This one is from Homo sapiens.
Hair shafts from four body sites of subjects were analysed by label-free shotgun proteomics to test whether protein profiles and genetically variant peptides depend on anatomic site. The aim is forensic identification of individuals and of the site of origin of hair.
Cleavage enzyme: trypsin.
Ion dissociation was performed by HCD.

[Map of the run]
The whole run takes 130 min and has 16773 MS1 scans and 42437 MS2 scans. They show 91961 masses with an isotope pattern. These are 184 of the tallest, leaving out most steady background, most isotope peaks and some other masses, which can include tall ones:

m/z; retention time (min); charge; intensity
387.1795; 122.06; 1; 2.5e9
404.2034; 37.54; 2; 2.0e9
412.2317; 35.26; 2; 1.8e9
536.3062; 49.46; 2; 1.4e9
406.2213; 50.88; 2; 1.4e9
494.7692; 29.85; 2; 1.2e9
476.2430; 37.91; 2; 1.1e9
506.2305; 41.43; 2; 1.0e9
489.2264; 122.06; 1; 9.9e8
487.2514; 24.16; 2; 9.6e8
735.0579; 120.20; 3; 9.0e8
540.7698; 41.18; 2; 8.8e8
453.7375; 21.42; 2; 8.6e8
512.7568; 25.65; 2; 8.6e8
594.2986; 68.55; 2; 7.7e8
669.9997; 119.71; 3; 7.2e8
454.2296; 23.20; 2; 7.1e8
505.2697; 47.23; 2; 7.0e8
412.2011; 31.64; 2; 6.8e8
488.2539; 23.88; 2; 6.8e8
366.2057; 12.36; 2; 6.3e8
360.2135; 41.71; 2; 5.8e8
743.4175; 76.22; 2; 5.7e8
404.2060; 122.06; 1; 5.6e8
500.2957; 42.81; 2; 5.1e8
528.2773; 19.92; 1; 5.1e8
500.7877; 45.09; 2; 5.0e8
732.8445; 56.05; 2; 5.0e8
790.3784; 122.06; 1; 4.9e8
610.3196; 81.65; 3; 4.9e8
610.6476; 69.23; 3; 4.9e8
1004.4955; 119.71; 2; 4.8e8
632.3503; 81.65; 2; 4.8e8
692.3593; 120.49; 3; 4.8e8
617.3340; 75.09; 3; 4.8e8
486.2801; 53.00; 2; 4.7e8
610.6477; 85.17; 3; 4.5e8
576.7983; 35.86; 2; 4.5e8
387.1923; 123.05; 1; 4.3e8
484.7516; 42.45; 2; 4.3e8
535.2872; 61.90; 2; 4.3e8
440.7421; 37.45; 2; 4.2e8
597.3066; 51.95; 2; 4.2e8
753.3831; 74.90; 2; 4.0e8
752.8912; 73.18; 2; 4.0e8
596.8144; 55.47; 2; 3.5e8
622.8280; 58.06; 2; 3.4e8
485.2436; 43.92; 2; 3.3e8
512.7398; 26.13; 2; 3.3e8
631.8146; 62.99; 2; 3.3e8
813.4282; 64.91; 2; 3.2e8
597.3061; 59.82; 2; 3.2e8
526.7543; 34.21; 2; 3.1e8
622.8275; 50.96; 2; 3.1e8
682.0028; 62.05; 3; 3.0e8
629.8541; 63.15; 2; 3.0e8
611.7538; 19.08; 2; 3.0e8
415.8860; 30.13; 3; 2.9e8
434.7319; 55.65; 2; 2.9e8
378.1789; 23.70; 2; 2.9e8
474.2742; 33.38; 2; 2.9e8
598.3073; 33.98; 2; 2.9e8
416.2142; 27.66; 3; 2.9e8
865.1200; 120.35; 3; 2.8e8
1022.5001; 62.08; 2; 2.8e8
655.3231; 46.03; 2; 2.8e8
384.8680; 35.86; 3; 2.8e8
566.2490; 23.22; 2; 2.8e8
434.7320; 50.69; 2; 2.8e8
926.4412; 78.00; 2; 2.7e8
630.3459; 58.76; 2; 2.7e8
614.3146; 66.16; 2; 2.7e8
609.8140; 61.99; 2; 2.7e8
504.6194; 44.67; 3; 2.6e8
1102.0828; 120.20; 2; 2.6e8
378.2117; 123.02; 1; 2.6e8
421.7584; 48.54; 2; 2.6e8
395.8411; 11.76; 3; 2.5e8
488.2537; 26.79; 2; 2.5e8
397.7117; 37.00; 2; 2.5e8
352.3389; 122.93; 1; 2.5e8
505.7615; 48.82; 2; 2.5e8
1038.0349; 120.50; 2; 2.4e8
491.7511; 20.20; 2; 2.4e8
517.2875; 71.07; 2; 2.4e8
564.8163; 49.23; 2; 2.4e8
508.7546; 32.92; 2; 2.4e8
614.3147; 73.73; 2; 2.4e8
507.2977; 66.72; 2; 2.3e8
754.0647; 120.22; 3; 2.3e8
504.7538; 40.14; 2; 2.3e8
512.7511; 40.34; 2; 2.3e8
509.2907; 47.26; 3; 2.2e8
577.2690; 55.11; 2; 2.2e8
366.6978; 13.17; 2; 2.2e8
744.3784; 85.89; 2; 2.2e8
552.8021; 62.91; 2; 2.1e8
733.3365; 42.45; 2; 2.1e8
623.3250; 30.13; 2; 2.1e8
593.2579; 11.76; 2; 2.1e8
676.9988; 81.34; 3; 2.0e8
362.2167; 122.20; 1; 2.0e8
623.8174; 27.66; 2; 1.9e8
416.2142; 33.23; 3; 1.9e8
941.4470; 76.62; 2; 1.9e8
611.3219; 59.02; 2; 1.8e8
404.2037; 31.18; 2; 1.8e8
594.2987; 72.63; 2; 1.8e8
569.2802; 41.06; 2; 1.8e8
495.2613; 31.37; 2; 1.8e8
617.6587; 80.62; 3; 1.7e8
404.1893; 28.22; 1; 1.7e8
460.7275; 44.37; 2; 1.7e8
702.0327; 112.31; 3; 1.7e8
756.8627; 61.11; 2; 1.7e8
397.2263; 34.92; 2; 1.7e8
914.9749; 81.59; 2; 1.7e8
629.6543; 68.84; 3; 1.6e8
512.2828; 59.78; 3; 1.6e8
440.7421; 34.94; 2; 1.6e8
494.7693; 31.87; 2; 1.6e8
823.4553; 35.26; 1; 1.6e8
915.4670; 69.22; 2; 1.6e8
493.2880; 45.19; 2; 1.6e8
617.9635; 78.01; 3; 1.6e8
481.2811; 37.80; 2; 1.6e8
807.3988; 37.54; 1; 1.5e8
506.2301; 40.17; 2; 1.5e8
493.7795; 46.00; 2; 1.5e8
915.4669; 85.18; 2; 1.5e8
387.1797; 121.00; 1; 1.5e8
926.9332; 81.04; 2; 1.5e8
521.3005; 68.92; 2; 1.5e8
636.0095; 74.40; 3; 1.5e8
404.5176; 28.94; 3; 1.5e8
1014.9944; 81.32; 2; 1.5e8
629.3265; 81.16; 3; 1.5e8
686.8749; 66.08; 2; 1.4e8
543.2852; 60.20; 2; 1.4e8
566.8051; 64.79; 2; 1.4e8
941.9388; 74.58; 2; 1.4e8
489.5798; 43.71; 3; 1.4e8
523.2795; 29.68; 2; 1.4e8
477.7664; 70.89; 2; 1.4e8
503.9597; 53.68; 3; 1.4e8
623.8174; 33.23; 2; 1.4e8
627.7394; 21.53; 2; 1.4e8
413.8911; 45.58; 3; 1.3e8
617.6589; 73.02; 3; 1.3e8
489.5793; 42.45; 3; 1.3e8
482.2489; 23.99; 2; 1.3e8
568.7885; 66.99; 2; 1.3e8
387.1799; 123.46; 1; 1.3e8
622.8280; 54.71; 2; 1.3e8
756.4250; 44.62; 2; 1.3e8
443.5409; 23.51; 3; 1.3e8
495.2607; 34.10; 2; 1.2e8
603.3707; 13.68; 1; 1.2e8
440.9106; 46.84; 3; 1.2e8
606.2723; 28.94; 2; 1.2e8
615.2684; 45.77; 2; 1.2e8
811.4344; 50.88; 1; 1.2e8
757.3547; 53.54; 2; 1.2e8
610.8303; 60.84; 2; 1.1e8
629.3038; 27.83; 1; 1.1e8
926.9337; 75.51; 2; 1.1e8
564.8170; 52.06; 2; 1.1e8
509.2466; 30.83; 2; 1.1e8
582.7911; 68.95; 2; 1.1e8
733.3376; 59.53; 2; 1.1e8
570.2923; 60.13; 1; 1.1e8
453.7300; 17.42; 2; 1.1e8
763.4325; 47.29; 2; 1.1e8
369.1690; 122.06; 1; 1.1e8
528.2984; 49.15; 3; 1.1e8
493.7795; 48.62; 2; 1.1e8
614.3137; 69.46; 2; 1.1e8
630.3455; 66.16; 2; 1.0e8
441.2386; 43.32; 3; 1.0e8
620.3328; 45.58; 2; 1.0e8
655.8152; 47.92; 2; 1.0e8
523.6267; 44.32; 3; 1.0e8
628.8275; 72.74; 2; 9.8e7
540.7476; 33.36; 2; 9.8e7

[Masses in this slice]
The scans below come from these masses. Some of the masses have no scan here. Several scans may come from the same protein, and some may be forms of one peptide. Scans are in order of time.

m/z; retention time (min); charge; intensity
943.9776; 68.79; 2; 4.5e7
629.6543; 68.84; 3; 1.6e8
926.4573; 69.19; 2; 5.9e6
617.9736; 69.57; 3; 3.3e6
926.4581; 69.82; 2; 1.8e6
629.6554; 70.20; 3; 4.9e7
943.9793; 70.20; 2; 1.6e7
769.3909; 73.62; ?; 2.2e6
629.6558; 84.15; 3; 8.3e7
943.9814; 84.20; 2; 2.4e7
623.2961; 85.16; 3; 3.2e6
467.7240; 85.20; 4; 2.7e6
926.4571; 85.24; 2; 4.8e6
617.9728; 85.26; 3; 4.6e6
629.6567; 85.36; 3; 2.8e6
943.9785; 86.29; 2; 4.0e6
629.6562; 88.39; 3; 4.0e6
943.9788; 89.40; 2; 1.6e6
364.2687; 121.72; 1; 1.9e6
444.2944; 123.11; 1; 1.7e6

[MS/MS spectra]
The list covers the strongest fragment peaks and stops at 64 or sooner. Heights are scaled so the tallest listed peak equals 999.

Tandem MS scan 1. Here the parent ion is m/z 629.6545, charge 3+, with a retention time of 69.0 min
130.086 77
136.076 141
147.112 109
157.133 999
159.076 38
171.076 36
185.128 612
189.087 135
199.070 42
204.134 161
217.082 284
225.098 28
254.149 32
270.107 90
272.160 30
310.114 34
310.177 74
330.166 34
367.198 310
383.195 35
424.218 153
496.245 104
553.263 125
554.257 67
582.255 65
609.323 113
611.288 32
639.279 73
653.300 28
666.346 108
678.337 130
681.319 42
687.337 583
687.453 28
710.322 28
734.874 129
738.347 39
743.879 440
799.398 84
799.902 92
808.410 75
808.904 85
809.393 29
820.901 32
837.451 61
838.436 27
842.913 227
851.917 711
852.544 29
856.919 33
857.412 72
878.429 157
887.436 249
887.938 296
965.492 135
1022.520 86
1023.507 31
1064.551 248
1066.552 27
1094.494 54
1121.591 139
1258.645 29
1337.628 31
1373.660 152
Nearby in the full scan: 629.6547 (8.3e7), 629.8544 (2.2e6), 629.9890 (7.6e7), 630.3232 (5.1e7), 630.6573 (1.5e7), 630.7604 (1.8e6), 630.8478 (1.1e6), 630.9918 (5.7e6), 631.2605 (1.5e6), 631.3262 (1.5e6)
Interpretation: LASELDH(+57.02)VQEVLEGYK [50%]; or LASELDHVQEVLE(+57.02)GYK [15%]; or LASELDHVQE(+57.02)VLEGYK [5%]
Fragment annotation, assuming the first: 130.086 [y1-NH3], 136.076 [imm. Y], 147.112 [y1], 157.133 [a2], 159.076 [int. AS], 185.128 [b2], 189.087 [int. SE-CO], 199.070 [int. SE-H2O], 217.082 [int. SE], 254.149 [b3-H2O], 272.160 [b3], 310.114 [int. DH(+57.02)], 310.177 [y2], 330.166 [int. SEL], 367.198 [y3], 383.195 [b4-H2O], 496.245 [y4], 609.323 [y5], 678.337 [y11-H2O++], 687.337 [y11++], 734.874 [y12-H2O++], 743.879 [y12++], 799.398 [y13-H2O++], 799.902 [y13-H2O++ iso1], 808.410 [y13++], 842.913 [y14-H2O++], 851.917 [y14++], 878.429 [y15-H2O++], 887.436 [y15++], 887.938 [y15++ iso1], 965.492 [y8], 1064.551 [y9], 1258.645 [y10], 1373.660 [y11]

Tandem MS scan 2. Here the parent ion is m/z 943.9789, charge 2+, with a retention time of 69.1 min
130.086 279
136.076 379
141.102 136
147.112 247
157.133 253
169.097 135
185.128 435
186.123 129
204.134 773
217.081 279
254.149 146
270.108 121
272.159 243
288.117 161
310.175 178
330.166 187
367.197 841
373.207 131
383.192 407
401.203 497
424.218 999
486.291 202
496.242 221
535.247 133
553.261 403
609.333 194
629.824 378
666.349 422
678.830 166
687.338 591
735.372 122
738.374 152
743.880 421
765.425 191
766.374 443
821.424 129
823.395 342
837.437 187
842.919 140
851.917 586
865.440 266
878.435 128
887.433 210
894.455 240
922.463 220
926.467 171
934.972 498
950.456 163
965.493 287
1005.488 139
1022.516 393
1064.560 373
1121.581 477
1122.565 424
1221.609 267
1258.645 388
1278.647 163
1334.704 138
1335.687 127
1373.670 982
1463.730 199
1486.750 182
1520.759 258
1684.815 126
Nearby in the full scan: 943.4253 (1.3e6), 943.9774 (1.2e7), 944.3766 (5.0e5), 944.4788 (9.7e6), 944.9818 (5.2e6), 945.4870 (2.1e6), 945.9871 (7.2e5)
Interpretation: unidentified

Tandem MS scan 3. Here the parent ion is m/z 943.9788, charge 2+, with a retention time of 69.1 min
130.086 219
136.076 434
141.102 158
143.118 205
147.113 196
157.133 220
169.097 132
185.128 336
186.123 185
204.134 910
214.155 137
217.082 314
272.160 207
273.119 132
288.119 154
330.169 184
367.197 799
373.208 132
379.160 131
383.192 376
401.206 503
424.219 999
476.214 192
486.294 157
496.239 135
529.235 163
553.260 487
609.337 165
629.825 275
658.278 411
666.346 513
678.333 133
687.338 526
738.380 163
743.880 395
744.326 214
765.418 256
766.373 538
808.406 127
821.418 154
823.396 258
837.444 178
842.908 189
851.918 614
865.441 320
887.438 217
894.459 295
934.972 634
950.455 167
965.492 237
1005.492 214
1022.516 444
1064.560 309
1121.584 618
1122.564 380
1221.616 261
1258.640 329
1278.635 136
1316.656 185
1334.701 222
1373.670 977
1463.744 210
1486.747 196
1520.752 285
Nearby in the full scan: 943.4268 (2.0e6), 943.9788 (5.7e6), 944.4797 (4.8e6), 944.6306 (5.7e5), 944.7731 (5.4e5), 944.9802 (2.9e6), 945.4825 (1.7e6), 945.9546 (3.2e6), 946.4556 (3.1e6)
Interpretation: LASELDHVQEVLEGYK(+57.02) [60%]; or LASELDHVQEVLE(+57.02)GYK [10%]
Fragment annotation, assuming the first: 136.076 [imm. Y], 157.133 [a2], 185.128 [b2], 186.123 [y1-H2O], 204.134 [y1], 217.082 [int. SE], 272.160 [b3], 288.119 [int. ASE], 367.197 [y2], 373.208 [a4], 383.192 [b4-H2O], 401.206 [b4], 424.219 [y3], 553.260 [y4], 629.825 [y10++], 666.346 [y5], 678.333 [y11-H2O++], 687.338 [y11++], 738.380 [a7], 743.880 [y12++], 765.418 [y6], 766.373 [b7], 808.406 [y13++], 837.444 [a8], 842.908 [y14-H2O++], 851.918 [y14++], 865.441 [b8], 887.438 [y15++], 894.459 [y7], 934.972 [prec-H2O++], 1005.492 [y8-NH3], 1022.516 [y8], 1121.584 [y9], 1221.616 [b11], 1258.640 [y10], 1334.701 [b12], 1373.670 [y11], 1463.744 [b13], 1486.747 [y12], 1520.752 [b14]

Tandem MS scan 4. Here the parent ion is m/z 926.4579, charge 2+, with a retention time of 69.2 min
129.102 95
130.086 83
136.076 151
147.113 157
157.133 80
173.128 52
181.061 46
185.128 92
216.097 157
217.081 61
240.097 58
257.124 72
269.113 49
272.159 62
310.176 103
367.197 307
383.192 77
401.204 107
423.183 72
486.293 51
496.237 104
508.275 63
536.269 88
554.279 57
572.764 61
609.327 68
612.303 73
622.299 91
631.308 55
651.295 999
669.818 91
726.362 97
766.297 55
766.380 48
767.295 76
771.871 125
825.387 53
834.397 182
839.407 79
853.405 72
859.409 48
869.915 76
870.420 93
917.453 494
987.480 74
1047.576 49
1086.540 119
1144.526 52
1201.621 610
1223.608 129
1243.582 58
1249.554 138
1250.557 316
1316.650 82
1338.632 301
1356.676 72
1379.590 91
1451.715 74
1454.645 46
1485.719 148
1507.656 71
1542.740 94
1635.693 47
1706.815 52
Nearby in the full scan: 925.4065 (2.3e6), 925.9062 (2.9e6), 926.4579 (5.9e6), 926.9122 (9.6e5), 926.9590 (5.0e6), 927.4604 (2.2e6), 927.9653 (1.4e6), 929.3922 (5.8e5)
Interpretation: none found

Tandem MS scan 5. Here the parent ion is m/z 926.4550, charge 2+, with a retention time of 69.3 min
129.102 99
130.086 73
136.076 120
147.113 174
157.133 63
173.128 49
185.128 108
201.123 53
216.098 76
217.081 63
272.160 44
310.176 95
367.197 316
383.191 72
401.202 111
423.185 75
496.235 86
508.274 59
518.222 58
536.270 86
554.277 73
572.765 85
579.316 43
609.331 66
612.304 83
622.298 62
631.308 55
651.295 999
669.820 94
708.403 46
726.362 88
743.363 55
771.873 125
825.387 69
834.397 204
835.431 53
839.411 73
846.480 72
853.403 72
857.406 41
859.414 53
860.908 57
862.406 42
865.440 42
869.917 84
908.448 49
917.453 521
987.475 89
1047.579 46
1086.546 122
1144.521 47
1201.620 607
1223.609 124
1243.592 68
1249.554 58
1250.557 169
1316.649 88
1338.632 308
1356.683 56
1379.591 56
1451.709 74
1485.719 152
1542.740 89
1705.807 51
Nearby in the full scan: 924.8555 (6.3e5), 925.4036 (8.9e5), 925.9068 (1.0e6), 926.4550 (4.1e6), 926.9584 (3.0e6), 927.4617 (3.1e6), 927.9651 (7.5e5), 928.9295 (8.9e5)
Interpretation: no confident match

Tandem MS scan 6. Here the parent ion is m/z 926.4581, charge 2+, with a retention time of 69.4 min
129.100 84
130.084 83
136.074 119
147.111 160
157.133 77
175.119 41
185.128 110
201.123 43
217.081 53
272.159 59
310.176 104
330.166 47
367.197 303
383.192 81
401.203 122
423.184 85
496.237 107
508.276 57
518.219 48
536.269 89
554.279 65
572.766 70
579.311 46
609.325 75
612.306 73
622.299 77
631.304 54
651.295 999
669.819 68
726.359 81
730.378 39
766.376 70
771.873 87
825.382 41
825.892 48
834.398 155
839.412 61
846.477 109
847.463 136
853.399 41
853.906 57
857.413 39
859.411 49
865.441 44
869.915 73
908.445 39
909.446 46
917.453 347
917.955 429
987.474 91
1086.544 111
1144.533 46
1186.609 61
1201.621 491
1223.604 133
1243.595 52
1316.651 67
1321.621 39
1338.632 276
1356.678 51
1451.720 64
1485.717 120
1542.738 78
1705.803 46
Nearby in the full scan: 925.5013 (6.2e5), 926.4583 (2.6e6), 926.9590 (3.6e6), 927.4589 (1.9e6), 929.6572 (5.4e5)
Interpretation: LASELDHVQEVLEGYK with a sodium ion in place of a proton (+21.982 Da) (unlocalised) [90%]
Fragment annotation: 130.084 [y1-NH3], 136.074 [imm. Y], 147.111 [y1], 157.133 [a2], 185.128 [b2], 217.081 [int. SE], 272.159 [b3], 310.176 [y2], 330.166 [int. SEL], 367.197 [y3], 383.192 [b4-H2O], 401.203 [b4], 496.237 [y4], 572.766 [b10++], 609.325 [y5], 612.306 [y10++], 622.299 [b11++], 669.819 [y11++], 726.359 [y12++], 766.376 [b7], 771.873 [b14++], 825.892 [y14-NH3++], 834.398 [y14++], 853.399 [b15++], 853.906 [b15++ iso1], 859.411 [y7], 865.441 [b8], 869.915 [y15++], 917.453 [prec-H2O++], 917.955 [prec-H2O++ iso1], 987.474 [y8], 1086.544 [y9], 1144.533 [b10], 1223.604 [y10], 1243.595 [b11], 1338.632 [y11], 1356.678 [b12], 1451.720 [y12], 1485.717 [b13], 1542.738 [b14], 1705.803 [b15]

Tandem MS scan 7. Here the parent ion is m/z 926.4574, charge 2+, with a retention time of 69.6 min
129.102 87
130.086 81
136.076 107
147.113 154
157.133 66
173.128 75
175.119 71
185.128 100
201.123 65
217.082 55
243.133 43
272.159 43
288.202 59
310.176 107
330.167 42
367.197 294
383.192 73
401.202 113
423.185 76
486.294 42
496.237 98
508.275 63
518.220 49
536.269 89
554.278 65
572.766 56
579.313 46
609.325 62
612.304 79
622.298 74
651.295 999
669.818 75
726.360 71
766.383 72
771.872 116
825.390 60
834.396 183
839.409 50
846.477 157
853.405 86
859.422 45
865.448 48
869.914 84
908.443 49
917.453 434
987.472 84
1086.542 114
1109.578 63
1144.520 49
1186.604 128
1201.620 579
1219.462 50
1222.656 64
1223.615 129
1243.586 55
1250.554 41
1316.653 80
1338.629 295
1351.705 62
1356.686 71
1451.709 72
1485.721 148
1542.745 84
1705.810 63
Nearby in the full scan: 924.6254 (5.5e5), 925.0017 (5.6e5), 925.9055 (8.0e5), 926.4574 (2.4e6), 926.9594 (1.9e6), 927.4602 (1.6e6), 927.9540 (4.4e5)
The same precursor as scan 6 and at about the same time. The peaks in common include scan 6's y10, y10++, y11, y11++, y12, y12++, y14++ and y15++.
Interpretation: LASELDHVQEVLEGYK, carrying a sodium ion in place of a proton (+21.982 Da) at an undetermined site [90%]
Fragment annotation: 129.102 [y1-H2O], 130.086 [y1-NH3], 136.076 [imm. Y], 147.113 [y1], 157.133 [a2], 185.128 [b2], 217.082 [int. SE], 243.133 [int. EL], 272.159 [b3], 310.176 [y2], 330.167 [int. SEL], 367.197 [y3], 383.192 [b4-H2O], 401.202 [b4], 496.237 [y4], 572.766 [b10++], 609.325 [y5], 612.304 [y10++], 622.298 [b11++], 669.818 [y11++], 726.360 [y12++], 771.872 [b14++], 825.390 [y14-H2O++], 834.396 [y14++], 853.405 [b15++], 859.422 [y7], 865.448 [b8], 869.914 [y15++], 917.453 [prec-H2O++], 987.472 [y8], 1086.542 [y9], 1144.520 [b10], 1223.615 [y10], 1243.586 [b11], 1338.629 [y11], 1356.686 [b12], 1451.709 [y12], 1485.721 [b13], 1542.745 [b14], 1705.810 [b15]

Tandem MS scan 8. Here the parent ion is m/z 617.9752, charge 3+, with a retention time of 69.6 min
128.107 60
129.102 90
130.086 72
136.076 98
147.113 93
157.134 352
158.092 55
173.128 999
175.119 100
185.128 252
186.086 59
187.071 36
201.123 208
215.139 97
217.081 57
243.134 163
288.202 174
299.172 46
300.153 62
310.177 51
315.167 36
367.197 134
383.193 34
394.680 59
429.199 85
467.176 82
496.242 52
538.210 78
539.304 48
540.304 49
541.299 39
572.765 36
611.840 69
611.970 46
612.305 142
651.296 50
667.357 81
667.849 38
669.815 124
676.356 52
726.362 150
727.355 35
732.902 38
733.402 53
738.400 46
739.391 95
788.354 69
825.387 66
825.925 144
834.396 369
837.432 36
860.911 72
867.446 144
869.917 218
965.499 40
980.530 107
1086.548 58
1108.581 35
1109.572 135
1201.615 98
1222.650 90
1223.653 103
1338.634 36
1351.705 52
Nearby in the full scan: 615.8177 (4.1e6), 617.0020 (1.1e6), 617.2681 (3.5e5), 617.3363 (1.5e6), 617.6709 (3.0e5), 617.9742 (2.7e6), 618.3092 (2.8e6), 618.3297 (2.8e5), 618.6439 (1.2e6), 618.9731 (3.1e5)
Same neutral mass as scan 6, at another charge and at about the same time. A modification may sit on another residue here, which would move the fragments between the two sites. Shared peaks include scan 6's y2, y3, y4, y11, y11++, y12++, y14++ and y15++.
Interpretation: LASELDHVQEVLEGYK and a sodium ion in place of a proton (+21.982 Da), position not fixed by the fragments [90%]
Fragment annotation: 129.102 [y1-H2O], 130.086 [y1-NH3], 136.076 [imm. Y], 147.113 [y1], 157.134 [a2], 185.128 [b2], 187.071 [int. EG], 215.139 [int. EL-CO], 217.081 [int. SE], 243.134 [int. EL], 300.153 [int. LEG], 310.177 [y2], 367.197 [y3], 383.193 [b4-H2O], 394.680 [b7++], 467.176 [int. SELD(+21.98)], 496.242 [y4], 572.765 [b10++], 611.970 [prec-H2O+++], 612.305 [prec-NH3+++], 651.296 [b6], 669.815 [y11++], 726.362 [y12++], 788.354 [b7], 825.387 [y14-H2O++], 834.396 [y14++], 837.432 [y7], 860.911 [y15-H2O++], 869.917 [y15++], 965.499 [y8], 1201.615 [y10], 1338.634 [y11]

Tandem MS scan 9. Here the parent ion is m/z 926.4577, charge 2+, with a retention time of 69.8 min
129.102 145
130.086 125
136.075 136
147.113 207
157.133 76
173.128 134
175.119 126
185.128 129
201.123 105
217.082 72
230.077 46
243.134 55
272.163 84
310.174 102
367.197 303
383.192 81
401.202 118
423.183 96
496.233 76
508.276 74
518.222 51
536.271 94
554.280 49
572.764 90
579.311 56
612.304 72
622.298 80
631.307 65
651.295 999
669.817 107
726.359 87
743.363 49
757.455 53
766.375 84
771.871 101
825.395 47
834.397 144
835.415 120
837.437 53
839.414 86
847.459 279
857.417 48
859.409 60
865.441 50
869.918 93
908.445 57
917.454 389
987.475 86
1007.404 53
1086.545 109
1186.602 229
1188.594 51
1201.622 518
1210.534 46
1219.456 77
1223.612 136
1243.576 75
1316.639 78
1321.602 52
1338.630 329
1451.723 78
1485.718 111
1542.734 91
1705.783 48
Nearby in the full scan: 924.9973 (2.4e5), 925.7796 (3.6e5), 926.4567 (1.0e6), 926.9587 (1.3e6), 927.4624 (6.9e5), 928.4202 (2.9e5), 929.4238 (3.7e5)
Same neutral mass and time as scan 8, whose y4, y7, y10, y11, y11++, y12++, y14++ and y15++ are here too. So it is probably the same peptide, although on its own this scan gives no match.
Interpretation: no reliable match

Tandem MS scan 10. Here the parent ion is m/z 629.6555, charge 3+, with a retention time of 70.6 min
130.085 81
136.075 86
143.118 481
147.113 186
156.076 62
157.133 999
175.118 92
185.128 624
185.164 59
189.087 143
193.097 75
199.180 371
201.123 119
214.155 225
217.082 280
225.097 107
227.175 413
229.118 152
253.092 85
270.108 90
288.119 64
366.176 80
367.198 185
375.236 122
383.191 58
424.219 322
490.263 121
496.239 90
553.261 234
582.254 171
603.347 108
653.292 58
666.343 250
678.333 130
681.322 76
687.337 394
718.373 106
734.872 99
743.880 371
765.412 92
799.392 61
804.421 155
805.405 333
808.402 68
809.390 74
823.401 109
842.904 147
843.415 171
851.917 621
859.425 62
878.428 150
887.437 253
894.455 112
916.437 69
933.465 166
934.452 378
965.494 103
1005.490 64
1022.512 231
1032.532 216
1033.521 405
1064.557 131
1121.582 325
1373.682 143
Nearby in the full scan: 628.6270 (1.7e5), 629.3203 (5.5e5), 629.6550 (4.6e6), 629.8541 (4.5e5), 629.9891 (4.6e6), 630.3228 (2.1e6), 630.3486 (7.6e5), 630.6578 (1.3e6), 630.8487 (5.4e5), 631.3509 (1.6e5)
Compared with scan 8, this peptide measures about 35.04 Da heavier. The peaks in common include that scan's b2, y1 and y3. Moved by the same mass, divided by the ion's charge: that scan's y11++ to 687.337, y12++ to 743.880, y14++ to 851.917, y15++ to 887.437.
Interpretation: LASELDHVQEVLE(+57.02)GYK [50%]
Fragment annotation: 130.085 [y1-NH3], 136.075 [imm. Y], 147.113 [y1], 157.133 [a2], 185.128 [b2], 189.087 [int. SE-CO], 201.123 [int. LD-CO], 217.082 [int. SE], 225.097 [int. DH-CO], 229.118 [int. LD], 253.092 [int. DH], 270.108 [int. ASE-H2O], 288.119 [int. ASE], 366.176 [int. LDH], 367.198 [y3], 383.191 [b4-H2O], 424.219 [b8-H2O++], 553.261 [y4], 666.343 [y5], 678.333 [y11-H2O++], 687.337 [y11++], 734.872 [y12-H2O++], 743.880 [y12++], 765.412 [y6], 799.392 [y13-H2O++], 808.402 [y13++], 842.904 [y14-H2O++], 851.917 [y14++], 878.428 [y15-H2O++], 887.437 [y15++], 894.455 [y7], 1005.490 [y8-NH3], 1022.512 [y8], 1121.582 [y9]

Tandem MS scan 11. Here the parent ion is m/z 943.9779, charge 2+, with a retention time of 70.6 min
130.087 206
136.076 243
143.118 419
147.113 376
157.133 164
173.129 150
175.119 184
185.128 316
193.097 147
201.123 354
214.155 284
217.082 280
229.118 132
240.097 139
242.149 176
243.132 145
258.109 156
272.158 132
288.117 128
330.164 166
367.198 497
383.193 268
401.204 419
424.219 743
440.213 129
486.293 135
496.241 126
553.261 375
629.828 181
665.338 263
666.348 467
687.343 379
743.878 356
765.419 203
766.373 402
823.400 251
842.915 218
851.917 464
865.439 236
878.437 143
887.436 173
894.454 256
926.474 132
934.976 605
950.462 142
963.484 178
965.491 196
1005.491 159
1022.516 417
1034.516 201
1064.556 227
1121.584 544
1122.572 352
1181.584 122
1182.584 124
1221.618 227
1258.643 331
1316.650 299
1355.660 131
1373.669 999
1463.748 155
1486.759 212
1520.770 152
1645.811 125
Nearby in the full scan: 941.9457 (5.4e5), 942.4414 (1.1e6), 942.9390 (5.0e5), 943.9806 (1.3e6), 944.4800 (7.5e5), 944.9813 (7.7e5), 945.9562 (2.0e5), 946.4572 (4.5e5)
Compared with scan 8, this peptide measures about 35.04 Da heavier. Shared peaks include scan 8's b2, y1 and y3. Moved by the same mass, divided by the ion's charge: scan 8's y11 to 1373.669, y11++ to 687.343, y12++ to 743.878, y14++ to 851.917, y15++ to 887.436.
Interpretation: LASELDHVQEVLE(+57.02)GYK [55%]
Fragment annotation: 130.087 [y1-NH3], 136.076 [imm. Y], 147.113 [y1], 157.133 [a2], 185.128 [b2], 201.123 [int. LD-CO], 217.082 [int. SE], 229.118 [int. LD], 240.097 [int. QE-H2O], 243.132 [int. EL], 258.109 [int. QE], 272.158 [b3], 288.117 [int. ASE], 330.164 [int. SEL], 367.198 [y3], 383.193 [b4-H2O], 401.204 [b4], 424.219 [b8-H2O++], 553.261 [y4], 629.828 [y10++], 666.348 [y5], 687.343 [y11++], 743.878 [y12++], 765.419 [y6], 766.373 [b7], 842.915 [y14-H2O++], 851.917 [y14++], 865.439 [b8], 878.437 [y15-H2O++], 887.436 [y15++], 894.454 [y7], 934.976 [prec-H2O++], 1005.491 [y8-NH3], 1022.516 [y8], 1121.584 [y9], 1221.618 [b11], 1258.643 [y10], 1355.660 [y11-H2O], 1373.669 [y11], 1486.759 [y12], 1520.770 [b13]

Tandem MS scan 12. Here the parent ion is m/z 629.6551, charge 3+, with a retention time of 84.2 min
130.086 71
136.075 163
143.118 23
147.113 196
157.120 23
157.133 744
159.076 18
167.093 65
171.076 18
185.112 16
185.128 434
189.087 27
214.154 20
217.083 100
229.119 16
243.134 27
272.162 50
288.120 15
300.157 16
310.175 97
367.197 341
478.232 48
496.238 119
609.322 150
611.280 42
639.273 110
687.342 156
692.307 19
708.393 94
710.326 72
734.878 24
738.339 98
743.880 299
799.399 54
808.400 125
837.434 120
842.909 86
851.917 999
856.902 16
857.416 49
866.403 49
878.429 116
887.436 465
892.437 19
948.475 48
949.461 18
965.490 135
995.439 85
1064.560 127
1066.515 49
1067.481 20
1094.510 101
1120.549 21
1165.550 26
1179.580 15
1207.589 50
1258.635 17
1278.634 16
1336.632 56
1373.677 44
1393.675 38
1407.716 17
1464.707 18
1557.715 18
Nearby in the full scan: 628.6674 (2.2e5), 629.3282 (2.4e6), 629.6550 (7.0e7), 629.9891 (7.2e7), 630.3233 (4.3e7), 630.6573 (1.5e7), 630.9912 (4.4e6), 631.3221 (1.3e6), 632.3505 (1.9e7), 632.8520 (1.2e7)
Against scan 8, the neutral mass is about 35.04 Da heavier. The peaks in common include scan 8's b2, y1, y2, y3, y4, y7 and y8. Shifted by that mass, divided by the ion's charge: scan 8's y11 to 1373.677, y11++ to 687.342, y12++ to 743.880, y14++ to 851.917, y15++ to 887.436.
Interpretation: LASELDH(+57.02)VQEVLEGYK [85%]
Fragment annotation: 130.086 [y1-NH3], 136.075 [imm. Y], 147.113 [y1], 157.133 [a2], 159.076 [int. AS], 185.128 [b2], 189.087 [int. SE-CO], 217.083 [int. SE], 229.119 [int. LD], 243.134 [int. EL], 272.162 [b3], 288.120 [int. ASE], 300.157 [int. LEG], 310.175 [y2], 367.197 [y3], 478.232 [y4-H2O], 496.238 [y4], 609.322 [y5], 687.342 [y11++], 708.393 [y6], 734.878 [y12-H2O++], 743.880 [y12++], 799.399 [y13-H2O++], 808.400 [y13++], 837.434 [y7], 842.909 [y14-H2O++], 851.917 [y14++], 878.429 [y15-H2O++], 887.436 [y15++], 948.475 [y8-NH3], 965.490 [y8], 1064.560 [y9], 1258.635 [y10], 1278.634 [b11], 1373.677 [y11]

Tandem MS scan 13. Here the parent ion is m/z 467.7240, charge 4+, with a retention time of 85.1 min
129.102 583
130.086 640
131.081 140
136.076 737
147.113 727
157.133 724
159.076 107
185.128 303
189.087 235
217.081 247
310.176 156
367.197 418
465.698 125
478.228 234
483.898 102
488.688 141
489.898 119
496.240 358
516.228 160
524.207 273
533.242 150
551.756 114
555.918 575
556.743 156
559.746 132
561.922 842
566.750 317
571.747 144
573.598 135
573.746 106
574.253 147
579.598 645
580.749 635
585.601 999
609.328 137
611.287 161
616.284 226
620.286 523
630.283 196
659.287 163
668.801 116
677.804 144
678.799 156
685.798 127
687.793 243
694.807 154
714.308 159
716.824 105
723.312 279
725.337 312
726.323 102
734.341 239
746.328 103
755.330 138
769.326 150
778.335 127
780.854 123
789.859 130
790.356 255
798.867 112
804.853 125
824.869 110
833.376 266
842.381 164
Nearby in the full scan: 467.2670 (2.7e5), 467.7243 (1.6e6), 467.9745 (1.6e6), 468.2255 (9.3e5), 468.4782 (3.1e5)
Relative to scan 12, this peptide measures about 19.08 Da lighter. The peaks in common include that scan's b2, y1, y2, y3, y4 and y5. Moved by the same mass, divided by the ion's charge: that scan's y11++ to 677.804, y12++ to 734.341, y13++ to 798.867, y14++ to 842.381.
Interpretation: LASELDHVQEVLEGYK + a calcium ion in place of two protons (+37.947 Da) (site open) [90%]
Fragment annotation: 129.102 [y1-H2O], 130.086 [y1-NH3], 131.081 [int. AS-CO], 136.076 [imm. Y], 147.113 [y1], 157.133 [a2], 159.076 [int. AS], 185.128 [b2], 189.087 [int. SE-CO], 217.081 [int. SE], 310.176 [y2], 367.197 [y3], 478.228 [y4-H2O], 489.898 [y12+++], 496.240 [y4], 551.756 [y9++], 561.922 [y14+++], 571.747 [b10-H2O++], 580.749 [b10++], 585.601 [y15+++], 609.328 [y5], 611.287 [y10-H2O++], 620.286 [y10++], 630.283 [b11++], 668.801 [y11-H2O++], 677.804 [y11++], 725.337 [y12-H2O++], 734.341 [y12++], 789.859 [y13-H2O++], 790.356 [y13-NH3++], 798.867 [y13++], 833.376 [y14-H2O++], 842.381 [y14++]

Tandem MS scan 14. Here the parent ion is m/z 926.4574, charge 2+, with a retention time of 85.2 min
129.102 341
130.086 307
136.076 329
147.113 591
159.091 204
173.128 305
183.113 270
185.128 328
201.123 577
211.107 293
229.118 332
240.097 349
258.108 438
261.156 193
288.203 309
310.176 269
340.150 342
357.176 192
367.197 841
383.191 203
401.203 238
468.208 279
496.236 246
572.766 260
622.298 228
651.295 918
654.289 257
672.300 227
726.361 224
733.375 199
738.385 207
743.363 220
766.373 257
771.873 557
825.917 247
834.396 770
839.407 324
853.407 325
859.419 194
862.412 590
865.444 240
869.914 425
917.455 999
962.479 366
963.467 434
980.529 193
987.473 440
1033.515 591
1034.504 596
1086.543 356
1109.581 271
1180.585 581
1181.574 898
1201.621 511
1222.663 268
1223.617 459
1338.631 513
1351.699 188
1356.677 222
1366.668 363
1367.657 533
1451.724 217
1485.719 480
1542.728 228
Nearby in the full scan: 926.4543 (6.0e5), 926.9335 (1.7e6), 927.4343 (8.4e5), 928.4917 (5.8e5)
Interpretation: no confident match

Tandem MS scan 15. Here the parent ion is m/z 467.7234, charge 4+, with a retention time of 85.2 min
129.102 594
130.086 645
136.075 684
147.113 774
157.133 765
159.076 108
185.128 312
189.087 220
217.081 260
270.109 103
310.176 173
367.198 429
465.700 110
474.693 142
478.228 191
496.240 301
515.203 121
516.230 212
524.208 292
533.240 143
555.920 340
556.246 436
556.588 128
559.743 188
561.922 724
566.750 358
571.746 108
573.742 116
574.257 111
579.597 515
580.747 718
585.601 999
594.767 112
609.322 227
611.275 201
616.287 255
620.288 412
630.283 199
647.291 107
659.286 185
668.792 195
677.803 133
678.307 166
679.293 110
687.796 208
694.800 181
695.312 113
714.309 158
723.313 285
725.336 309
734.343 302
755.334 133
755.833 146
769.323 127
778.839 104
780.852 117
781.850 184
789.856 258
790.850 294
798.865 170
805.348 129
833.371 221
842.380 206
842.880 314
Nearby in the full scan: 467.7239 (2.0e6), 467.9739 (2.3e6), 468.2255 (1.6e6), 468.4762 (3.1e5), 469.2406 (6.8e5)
Same precursor as scan 13 and at about the same time. A modification may sit on another residue here, which would move the fragments between the two sites. Shared peaks include that scan's y4, y5, y11++, y12++, y13++, y14++, y14+++ and y15+++.
Interpretation: LASELDHVQEVLEGYK with a calcium ion in place of two protons (+37.947 Da); the site is not settled [90%]
Fragment annotation: 129.102 [y1-H2O], 130.086 [y1-NH3], 136.075 [imm. Y], 147.113 [y1], 157.133 [a2], 159.076 [int. AS], 185.128 [b2], 189.087 [int. SE-CO], 217.081 [int. SE], 310.176 [y2], 367.198 [y3], 478.228 [y4-H2O], 496.240 [y4], 516.230 [b9++], 561.922 [y14+++], 571.746 [b10-H2O++], 580.747 [b10++], 585.601 [y15+++], 609.322 [y5], 630.283 [b11++], 668.792 [y11-H2O++], 677.803 [y11++], 678.307 [b12-NH3++], 725.336 [y12-H2O++], 734.343 [y12++], 789.856 [y13-H2O++], 798.865 [y13++], 833.371 [y14-H2O++], 842.380 [y14++], 842.880 [y14++ iso1]

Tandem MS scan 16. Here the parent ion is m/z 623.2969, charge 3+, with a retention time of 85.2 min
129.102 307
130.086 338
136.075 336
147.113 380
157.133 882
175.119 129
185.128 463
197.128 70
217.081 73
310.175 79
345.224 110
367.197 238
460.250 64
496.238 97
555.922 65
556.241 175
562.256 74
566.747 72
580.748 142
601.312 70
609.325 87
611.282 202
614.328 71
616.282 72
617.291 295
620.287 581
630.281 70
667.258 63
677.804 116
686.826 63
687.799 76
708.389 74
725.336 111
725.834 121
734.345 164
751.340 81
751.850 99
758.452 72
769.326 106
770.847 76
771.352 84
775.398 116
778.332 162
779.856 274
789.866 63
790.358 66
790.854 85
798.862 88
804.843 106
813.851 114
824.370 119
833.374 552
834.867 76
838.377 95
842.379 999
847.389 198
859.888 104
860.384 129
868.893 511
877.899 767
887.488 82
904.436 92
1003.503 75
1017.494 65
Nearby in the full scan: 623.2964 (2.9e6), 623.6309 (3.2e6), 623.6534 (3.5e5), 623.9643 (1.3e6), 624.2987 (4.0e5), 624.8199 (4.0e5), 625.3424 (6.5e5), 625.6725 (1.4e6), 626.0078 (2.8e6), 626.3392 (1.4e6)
Same neutral mass as scan 13, at another charge and at about the same time. A modification may sit on another residue here, which would move the fragments between the two sites. Recurring here: that scan's y2, y3, y4, y5, y11++, y12++, y13++ and y14++.
Interpretation: LASELDHVQEVLEGYK + a calcium ion in place of two protons (+37.947 Da) (site open) [90%]
Fragment annotation: 129.102 [y1-H2O], 130.086 [y1-NH3], 136.075 [imm. Y], 147.113 [y1], 157.133 [a2], 185.128 [b2], 217.081 [int. SE], 310.175 [y2], 367.197 [y3], 496.238 [y4], 580.748 [b10++], 601.312 [y10++], 609.325 [y5], 617.291 [prec-H2O+++], 630.281 [b11++], 667.258 [b6], 677.804 [y11++], 686.826 [b12++], 708.389 [y6], 725.336 [y12-H2O++], 725.834 [y12-NH3++], 734.345 [y12++], 751.340 [b13++], 770.847 [b14-H2O++], 771.352 [b14-H2O++ iso1], 779.856 [b14++], 789.866 [y13-H2O++], 790.358 [y13-NH3++], 790.854 [y13-NH3++ iso1], 798.862 [y13++], 833.374 [y14-H2O++], 842.379 [y14++], 868.893 [y15-H2O++], 877.899 [y15++]

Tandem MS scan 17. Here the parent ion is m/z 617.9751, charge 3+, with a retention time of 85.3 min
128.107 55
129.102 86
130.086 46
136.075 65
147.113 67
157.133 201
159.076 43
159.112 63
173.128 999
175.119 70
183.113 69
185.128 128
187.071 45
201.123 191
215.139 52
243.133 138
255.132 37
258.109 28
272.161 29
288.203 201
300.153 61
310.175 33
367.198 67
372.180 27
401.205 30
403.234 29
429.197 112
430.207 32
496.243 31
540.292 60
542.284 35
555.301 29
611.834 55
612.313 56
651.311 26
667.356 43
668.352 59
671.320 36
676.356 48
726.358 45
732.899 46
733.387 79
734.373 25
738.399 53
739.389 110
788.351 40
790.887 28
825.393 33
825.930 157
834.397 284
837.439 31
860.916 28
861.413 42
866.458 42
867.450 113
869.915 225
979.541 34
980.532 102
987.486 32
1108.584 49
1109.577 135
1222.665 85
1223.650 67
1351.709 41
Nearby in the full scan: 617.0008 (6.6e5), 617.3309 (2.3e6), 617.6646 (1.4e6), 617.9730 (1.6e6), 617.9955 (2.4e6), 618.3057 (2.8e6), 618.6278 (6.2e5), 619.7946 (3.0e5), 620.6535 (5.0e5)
The same precursor as scan 8, but 16 min later. A modification may sit on another residue here, which would move the fragments between the two sites. The peaks in common include that scan's b2, y1, y2, y3, y4, y12++, y14++ and y15++.
Interpretation: LASELDHVQEVLEGYK, carrying a sodium ion in place of a proton (+21.982 Da) at an undetermined site [90%]
Fragment annotation: 129.102 [y1-H2O], 130.086 [y1-NH3], 136.075 [imm. Y], 147.113 [y1], 157.133 [a2], 185.128 [b2], 272.161 [b3], 300.153 [int. LEG], 310.175 [y2], 367.198 [y3], 401.205 [b4], 430.207 [y7++], 496.243 [y4], 612.313 [y10++], 726.358 [y12++], 734.373 [b13-H2O++], 790.887 [y13++], 825.393 [y14-H2O++], 834.397 [y14++], 860.916 [y15-H2O++], 861.413 [y15-NH3++], 869.915 [y15++], 987.486 [y8]

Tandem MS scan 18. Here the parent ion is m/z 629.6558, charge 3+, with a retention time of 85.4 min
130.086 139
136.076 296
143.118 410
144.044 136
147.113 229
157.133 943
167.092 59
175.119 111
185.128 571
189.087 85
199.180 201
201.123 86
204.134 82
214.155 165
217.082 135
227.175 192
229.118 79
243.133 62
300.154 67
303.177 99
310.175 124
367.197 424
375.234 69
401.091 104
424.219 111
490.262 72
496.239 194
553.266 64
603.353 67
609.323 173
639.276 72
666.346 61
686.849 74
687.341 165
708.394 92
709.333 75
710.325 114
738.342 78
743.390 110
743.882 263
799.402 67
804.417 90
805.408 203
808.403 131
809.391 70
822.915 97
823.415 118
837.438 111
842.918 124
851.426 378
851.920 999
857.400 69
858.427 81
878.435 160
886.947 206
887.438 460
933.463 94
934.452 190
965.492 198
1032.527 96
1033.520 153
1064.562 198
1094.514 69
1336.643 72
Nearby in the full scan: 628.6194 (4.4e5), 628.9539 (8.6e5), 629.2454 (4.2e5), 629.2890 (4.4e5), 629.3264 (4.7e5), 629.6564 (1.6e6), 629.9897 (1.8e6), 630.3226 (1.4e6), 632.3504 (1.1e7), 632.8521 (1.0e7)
Interpretation: not identified

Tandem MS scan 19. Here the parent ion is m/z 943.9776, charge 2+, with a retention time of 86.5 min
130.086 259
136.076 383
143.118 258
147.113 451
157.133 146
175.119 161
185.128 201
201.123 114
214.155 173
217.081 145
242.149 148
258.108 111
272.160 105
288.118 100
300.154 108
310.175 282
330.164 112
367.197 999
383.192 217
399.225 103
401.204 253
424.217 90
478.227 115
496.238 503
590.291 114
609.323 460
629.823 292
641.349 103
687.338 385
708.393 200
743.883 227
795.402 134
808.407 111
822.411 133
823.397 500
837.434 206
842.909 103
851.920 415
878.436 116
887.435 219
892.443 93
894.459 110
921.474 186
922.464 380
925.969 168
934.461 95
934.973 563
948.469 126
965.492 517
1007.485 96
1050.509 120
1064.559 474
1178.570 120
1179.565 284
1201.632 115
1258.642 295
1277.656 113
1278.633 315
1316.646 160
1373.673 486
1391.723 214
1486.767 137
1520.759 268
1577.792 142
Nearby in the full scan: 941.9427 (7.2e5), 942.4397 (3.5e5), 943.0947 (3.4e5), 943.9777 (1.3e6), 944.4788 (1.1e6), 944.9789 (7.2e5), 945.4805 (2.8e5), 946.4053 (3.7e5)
The same neutral mass as scan 12, at another charge, but 2 min later. The peaks in common include that scan's y9, y10, y11, y11++, y12++, y13++, y14++ and y15++.
Interpretation: LASELDH(+57.02)VQEVLEGYK [75%]
Fragment annotation: 130.086 [y1-NH3], 136.076 [imm. Y], 147.113 [y1], 157.133 [a2], 185.128 [b2], 217.081 [int. SE], 258.108 [int. QE], 272.160 [b3], 288.118 [int. ASE], 300.154 [int. LEG], 310.175 [y2], 330.164 [int. SEL], 367.197 [y3], 383.192 [b4-H2O], 399.225 [int. VLEG], 401.204 [b4], 478.227 [y4-H2O], 496.238 [y4], 590.291 [b10++], 609.323 [y5], 629.823 [y10++], 687.338 [y11++], 708.393 [y6], 743.883 [y12++], 795.402 [a7], 808.407 [y13++], 823.397 [b7], 837.434 [y7], 842.909 [y14-H2O++], 851.920 [y14++], 878.436 [y15-H2O++], 887.435 [y15++], 922.464 [b8], 934.973 [prec-H2O++], 948.469 [y8-NH3], 965.492 [y8], 1050.509 [b9], 1064.559 [y9], 1179.565 [b10], 1258.642 [y10], 1278.633 [b11], 1373.673 [y11], 1391.723 [b12], 1486.767 [y12], 1520.759 [b13], 1577.792 [b14]

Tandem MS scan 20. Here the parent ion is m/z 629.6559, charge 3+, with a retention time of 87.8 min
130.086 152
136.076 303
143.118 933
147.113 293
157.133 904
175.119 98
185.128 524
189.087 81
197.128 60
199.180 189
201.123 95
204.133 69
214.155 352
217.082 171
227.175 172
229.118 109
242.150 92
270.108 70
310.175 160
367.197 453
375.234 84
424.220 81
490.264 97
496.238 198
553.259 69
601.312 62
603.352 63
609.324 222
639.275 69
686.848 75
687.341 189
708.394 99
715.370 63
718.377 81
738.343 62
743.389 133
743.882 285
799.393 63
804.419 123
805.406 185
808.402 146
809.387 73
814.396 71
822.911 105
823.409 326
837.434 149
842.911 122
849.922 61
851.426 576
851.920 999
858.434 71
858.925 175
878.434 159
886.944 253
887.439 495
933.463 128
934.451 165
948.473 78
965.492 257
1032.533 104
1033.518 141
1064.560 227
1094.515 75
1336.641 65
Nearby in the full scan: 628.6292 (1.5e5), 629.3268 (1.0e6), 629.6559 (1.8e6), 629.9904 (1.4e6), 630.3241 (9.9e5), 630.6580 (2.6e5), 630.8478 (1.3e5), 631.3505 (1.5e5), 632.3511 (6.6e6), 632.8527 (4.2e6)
Same precursor as scan 12, but 4 min later. A modification may sit on another residue here, which would move the fragments between the two sites. The peaks in common include scan 12's y7, y8, y9, y11++, y12++, y13++, y14++ and y15++.
Interpretation: LASELD(+57.02)HVQEVLEGYK [60%]; or LASELDH(+57.02)VQEVLEGYK [25%]; or LASE(+57.02)LDHVQEVLEGYK [5%]
Fragment annotation, assuming the first: 130.086 [y1-NH3], 136.076 [imm. Y], 147.113 [y1], 157.133 [a2], 185.128 [b2], 189.087 [int. SE-CO], 201.123 [int. EV-CO], 217.082 [int. SE], 229.118 [int. EV], 310.175 [y2], 367.197 [y3], 496.238 [y4], 601.312 [y10++], 609.324 [y5], 687.341 [y11++], 708.394 [y6], 743.882 [y12++], 799.393 [y13-H2O++], 808.402 [y13++], 837.434 [y7], 842.911 [y14-H2O++], 851.920 [y14++], 878.434 [y15-H2O++], 887.439 [y15++], 948.473 [y8-NH3], 965.492 [y8], 1064.560 [y9]

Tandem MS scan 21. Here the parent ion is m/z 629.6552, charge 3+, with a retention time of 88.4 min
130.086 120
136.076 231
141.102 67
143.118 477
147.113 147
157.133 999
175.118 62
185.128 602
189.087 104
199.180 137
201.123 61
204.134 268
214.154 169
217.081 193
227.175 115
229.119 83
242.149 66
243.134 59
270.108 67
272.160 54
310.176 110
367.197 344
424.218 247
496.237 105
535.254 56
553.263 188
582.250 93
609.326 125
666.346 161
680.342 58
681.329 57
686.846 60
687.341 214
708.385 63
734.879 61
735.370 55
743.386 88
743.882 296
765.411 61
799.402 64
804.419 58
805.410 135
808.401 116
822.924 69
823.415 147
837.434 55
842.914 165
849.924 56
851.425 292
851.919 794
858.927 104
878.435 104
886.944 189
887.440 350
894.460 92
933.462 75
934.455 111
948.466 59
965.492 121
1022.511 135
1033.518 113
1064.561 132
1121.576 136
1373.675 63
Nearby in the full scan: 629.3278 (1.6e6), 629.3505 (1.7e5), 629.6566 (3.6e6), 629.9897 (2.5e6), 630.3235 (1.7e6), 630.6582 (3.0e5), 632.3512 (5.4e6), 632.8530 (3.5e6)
The same precursor as scan 12, but 4 min later. The peaks in common include scan 12's y8, y9, y11, y11++, y12++, y13++, y14++ and y15++.
Interpretation: LASELDH(+57.02)VQEVLEGYK [55%]; or LASELD(+57.02)HVQEVLEGYK [10%]; or LASELDHVQEVLE(+57.02)GYK [5%]
Fragment annotation, assuming the first: 130.086 [y1-NH3], 136.076 [imm. Y], 147.113 [y1], 157.133 [a2], 185.128 [b2], 189.087 [int. SE-CO], 201.123 [int. LD-CO], 217.081 [int. SE], 229.119 [int. LD], 243.134 [int. EL], 272.160 [b3], 310.176 [y2], 367.197 [y3], 496.237 [y4], 609.326 [y5], 687.341 [y11++], 708.385 [y6], 734.879 [y12-H2O++], 735.370 [y12-NH3++], 743.882 [y12++], 799.402 [y13-H2O++], 808.401 [y13++], 837.434 [y7], 842.914 [y14-H2O++], 851.919 [y14++], 878.435 [y15-H2O++], 887.440 [y15++], 948.466 [y8-NH3], 965.492 [y8], 1064.561 [y9], 1373.675 [y11]

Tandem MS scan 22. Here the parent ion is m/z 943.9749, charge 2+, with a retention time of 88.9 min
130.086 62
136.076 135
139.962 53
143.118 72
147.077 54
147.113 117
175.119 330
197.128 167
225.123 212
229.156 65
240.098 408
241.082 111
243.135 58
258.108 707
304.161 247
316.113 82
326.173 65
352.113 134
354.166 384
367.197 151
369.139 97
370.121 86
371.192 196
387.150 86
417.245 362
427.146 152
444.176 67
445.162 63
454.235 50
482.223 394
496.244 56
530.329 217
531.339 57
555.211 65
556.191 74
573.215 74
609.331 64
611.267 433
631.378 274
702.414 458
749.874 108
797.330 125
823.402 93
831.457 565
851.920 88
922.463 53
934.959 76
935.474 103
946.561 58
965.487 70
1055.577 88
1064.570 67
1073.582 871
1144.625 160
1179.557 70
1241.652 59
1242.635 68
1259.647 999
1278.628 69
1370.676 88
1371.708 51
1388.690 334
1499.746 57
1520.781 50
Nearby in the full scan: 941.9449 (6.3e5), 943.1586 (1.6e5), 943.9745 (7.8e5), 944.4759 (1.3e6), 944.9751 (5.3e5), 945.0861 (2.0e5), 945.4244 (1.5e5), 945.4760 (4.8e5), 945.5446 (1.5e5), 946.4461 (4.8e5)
Interpretation: QLEQENAELEATLLER isolated at M+1 [90%]
Fragment annotation: 175.119 [y1], 225.123 [b2-NH3], 240.098 [int. EQ-H2O], 243.135 [int. LE], 258.108 [int. EQ], 304.161 [y2], 354.166 [b3-NH3], 369.139 [int. EQE-H2O], 371.192 [b3], 387.150 [int. EQE], 417.245 [y3], 482.223 [b4-NH3], 530.329 [y4], 611.267 [b5-NH3], 631.378 [y5], 702.414 [y6], 749.874 [y13-NH3++], 831.457 [y7], 934.959 [prec-NH3++], 1055.577 [y9-H2O], 1073.582 [y9], 1144.625 [y10], 1370.676 [y12-NH3]

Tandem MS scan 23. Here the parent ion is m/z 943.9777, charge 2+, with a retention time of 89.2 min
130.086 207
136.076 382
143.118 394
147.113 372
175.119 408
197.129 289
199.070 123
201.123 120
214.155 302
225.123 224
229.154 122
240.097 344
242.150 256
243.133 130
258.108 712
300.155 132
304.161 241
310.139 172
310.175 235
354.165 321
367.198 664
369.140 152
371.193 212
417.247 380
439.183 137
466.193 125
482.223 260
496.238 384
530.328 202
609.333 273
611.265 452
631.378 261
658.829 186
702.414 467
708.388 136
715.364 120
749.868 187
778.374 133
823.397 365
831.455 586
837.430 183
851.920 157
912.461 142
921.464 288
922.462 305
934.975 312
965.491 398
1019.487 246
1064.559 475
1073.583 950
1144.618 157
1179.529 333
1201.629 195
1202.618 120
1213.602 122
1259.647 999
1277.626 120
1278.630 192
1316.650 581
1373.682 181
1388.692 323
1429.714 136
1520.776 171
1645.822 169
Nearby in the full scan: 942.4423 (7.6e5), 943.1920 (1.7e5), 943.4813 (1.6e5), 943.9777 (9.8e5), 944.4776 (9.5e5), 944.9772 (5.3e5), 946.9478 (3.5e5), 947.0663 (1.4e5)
Interpretation: (+57.02)-LASELDHVQEVLEGYK [40%]; or LASE(+57.02)LDHVQEVLEGYK [15%]
Fragment annotation, assuming the first: 130.086 [y1-NH3], 136.076 [imm. Y], 143.118 [a1], 147.113 [y1], 214.155 [a2], 225.123 [int. EL-H2O], 240.097 [int. QE-H2O], 242.150 [b2], 243.133 [int. EL], 258.108 [int. QE], 300.155 [int. LEG], 310.175 [y2], 367.198 [y3], 496.238 [y4], 609.333 [y5], 658.829 [y11++], 708.388 [y6], 715.364 [y12++], 823.397 [b7], 837.430 [y7], 922.462 [b8], 934.975 [prec-H2O++], 965.491 [y8], 1064.559 [y9], 1201.629 [y10], 1278.630 [b11], 1316.650 [y11], 1373.682 [b12-H2O], 1429.714 [y12], 1520.776 [b13], 1645.822 [y14]

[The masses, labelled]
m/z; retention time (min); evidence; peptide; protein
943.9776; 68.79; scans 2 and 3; LASELDHVQEVLEGYK(+57.02) (uncertain); -
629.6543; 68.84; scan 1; LASELDH(+57.02)VQEVLEGYK (only a guess); -
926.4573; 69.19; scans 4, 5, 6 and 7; LASELDHVQEVLEGYK, carrying a sodium ion in place of a proton (+21.982 Da) at an undetermined site; -
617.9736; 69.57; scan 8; LASELDHVQEVLEGYK, carrying a sodium ion in place of a proton (+21.982 Da) at an undetermined site; -
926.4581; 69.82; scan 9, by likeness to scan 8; LASELDHVQEVLEGYK with a sodium ion in place of a proton (+21.982 Da); the site is not settled; -
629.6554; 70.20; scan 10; LASELDHVQEVLE(+57.02)GYK (uncertain); -
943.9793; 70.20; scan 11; LASELDHVQEVLE(+57.02)GYK (uncertain); -
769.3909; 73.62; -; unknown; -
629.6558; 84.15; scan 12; LASELDH(+57.02)VQEVLEGYK; -
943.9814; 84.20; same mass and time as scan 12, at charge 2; LASELDH(+57.02)VQEVLEGYK; -
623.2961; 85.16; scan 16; LASELDHVQEVLEGYK with a calcium ion in place of two protons (+37.947 Da); the site is not settled; -
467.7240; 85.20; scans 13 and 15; LASELDHVQEVLEGYK and a calcium ion in place of two protons (+37.947 Da), position not fixed by the fragments; -
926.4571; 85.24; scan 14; unknown; -
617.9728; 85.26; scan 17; LASELDHVQEVLEGYK + a sodium ion in place of a proton (+21.982 Da) (site open); -
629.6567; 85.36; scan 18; unknown; -
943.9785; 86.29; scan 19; LASELDH(+57.02)VQEVLEGYK (uncertain); -
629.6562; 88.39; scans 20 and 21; LASELD(+57.02)HVQEVLEGYK (site uncertain); -
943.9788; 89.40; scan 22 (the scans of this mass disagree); QLEQENAELEATLLER isolated at M+1; KRT38 (or a close relative)
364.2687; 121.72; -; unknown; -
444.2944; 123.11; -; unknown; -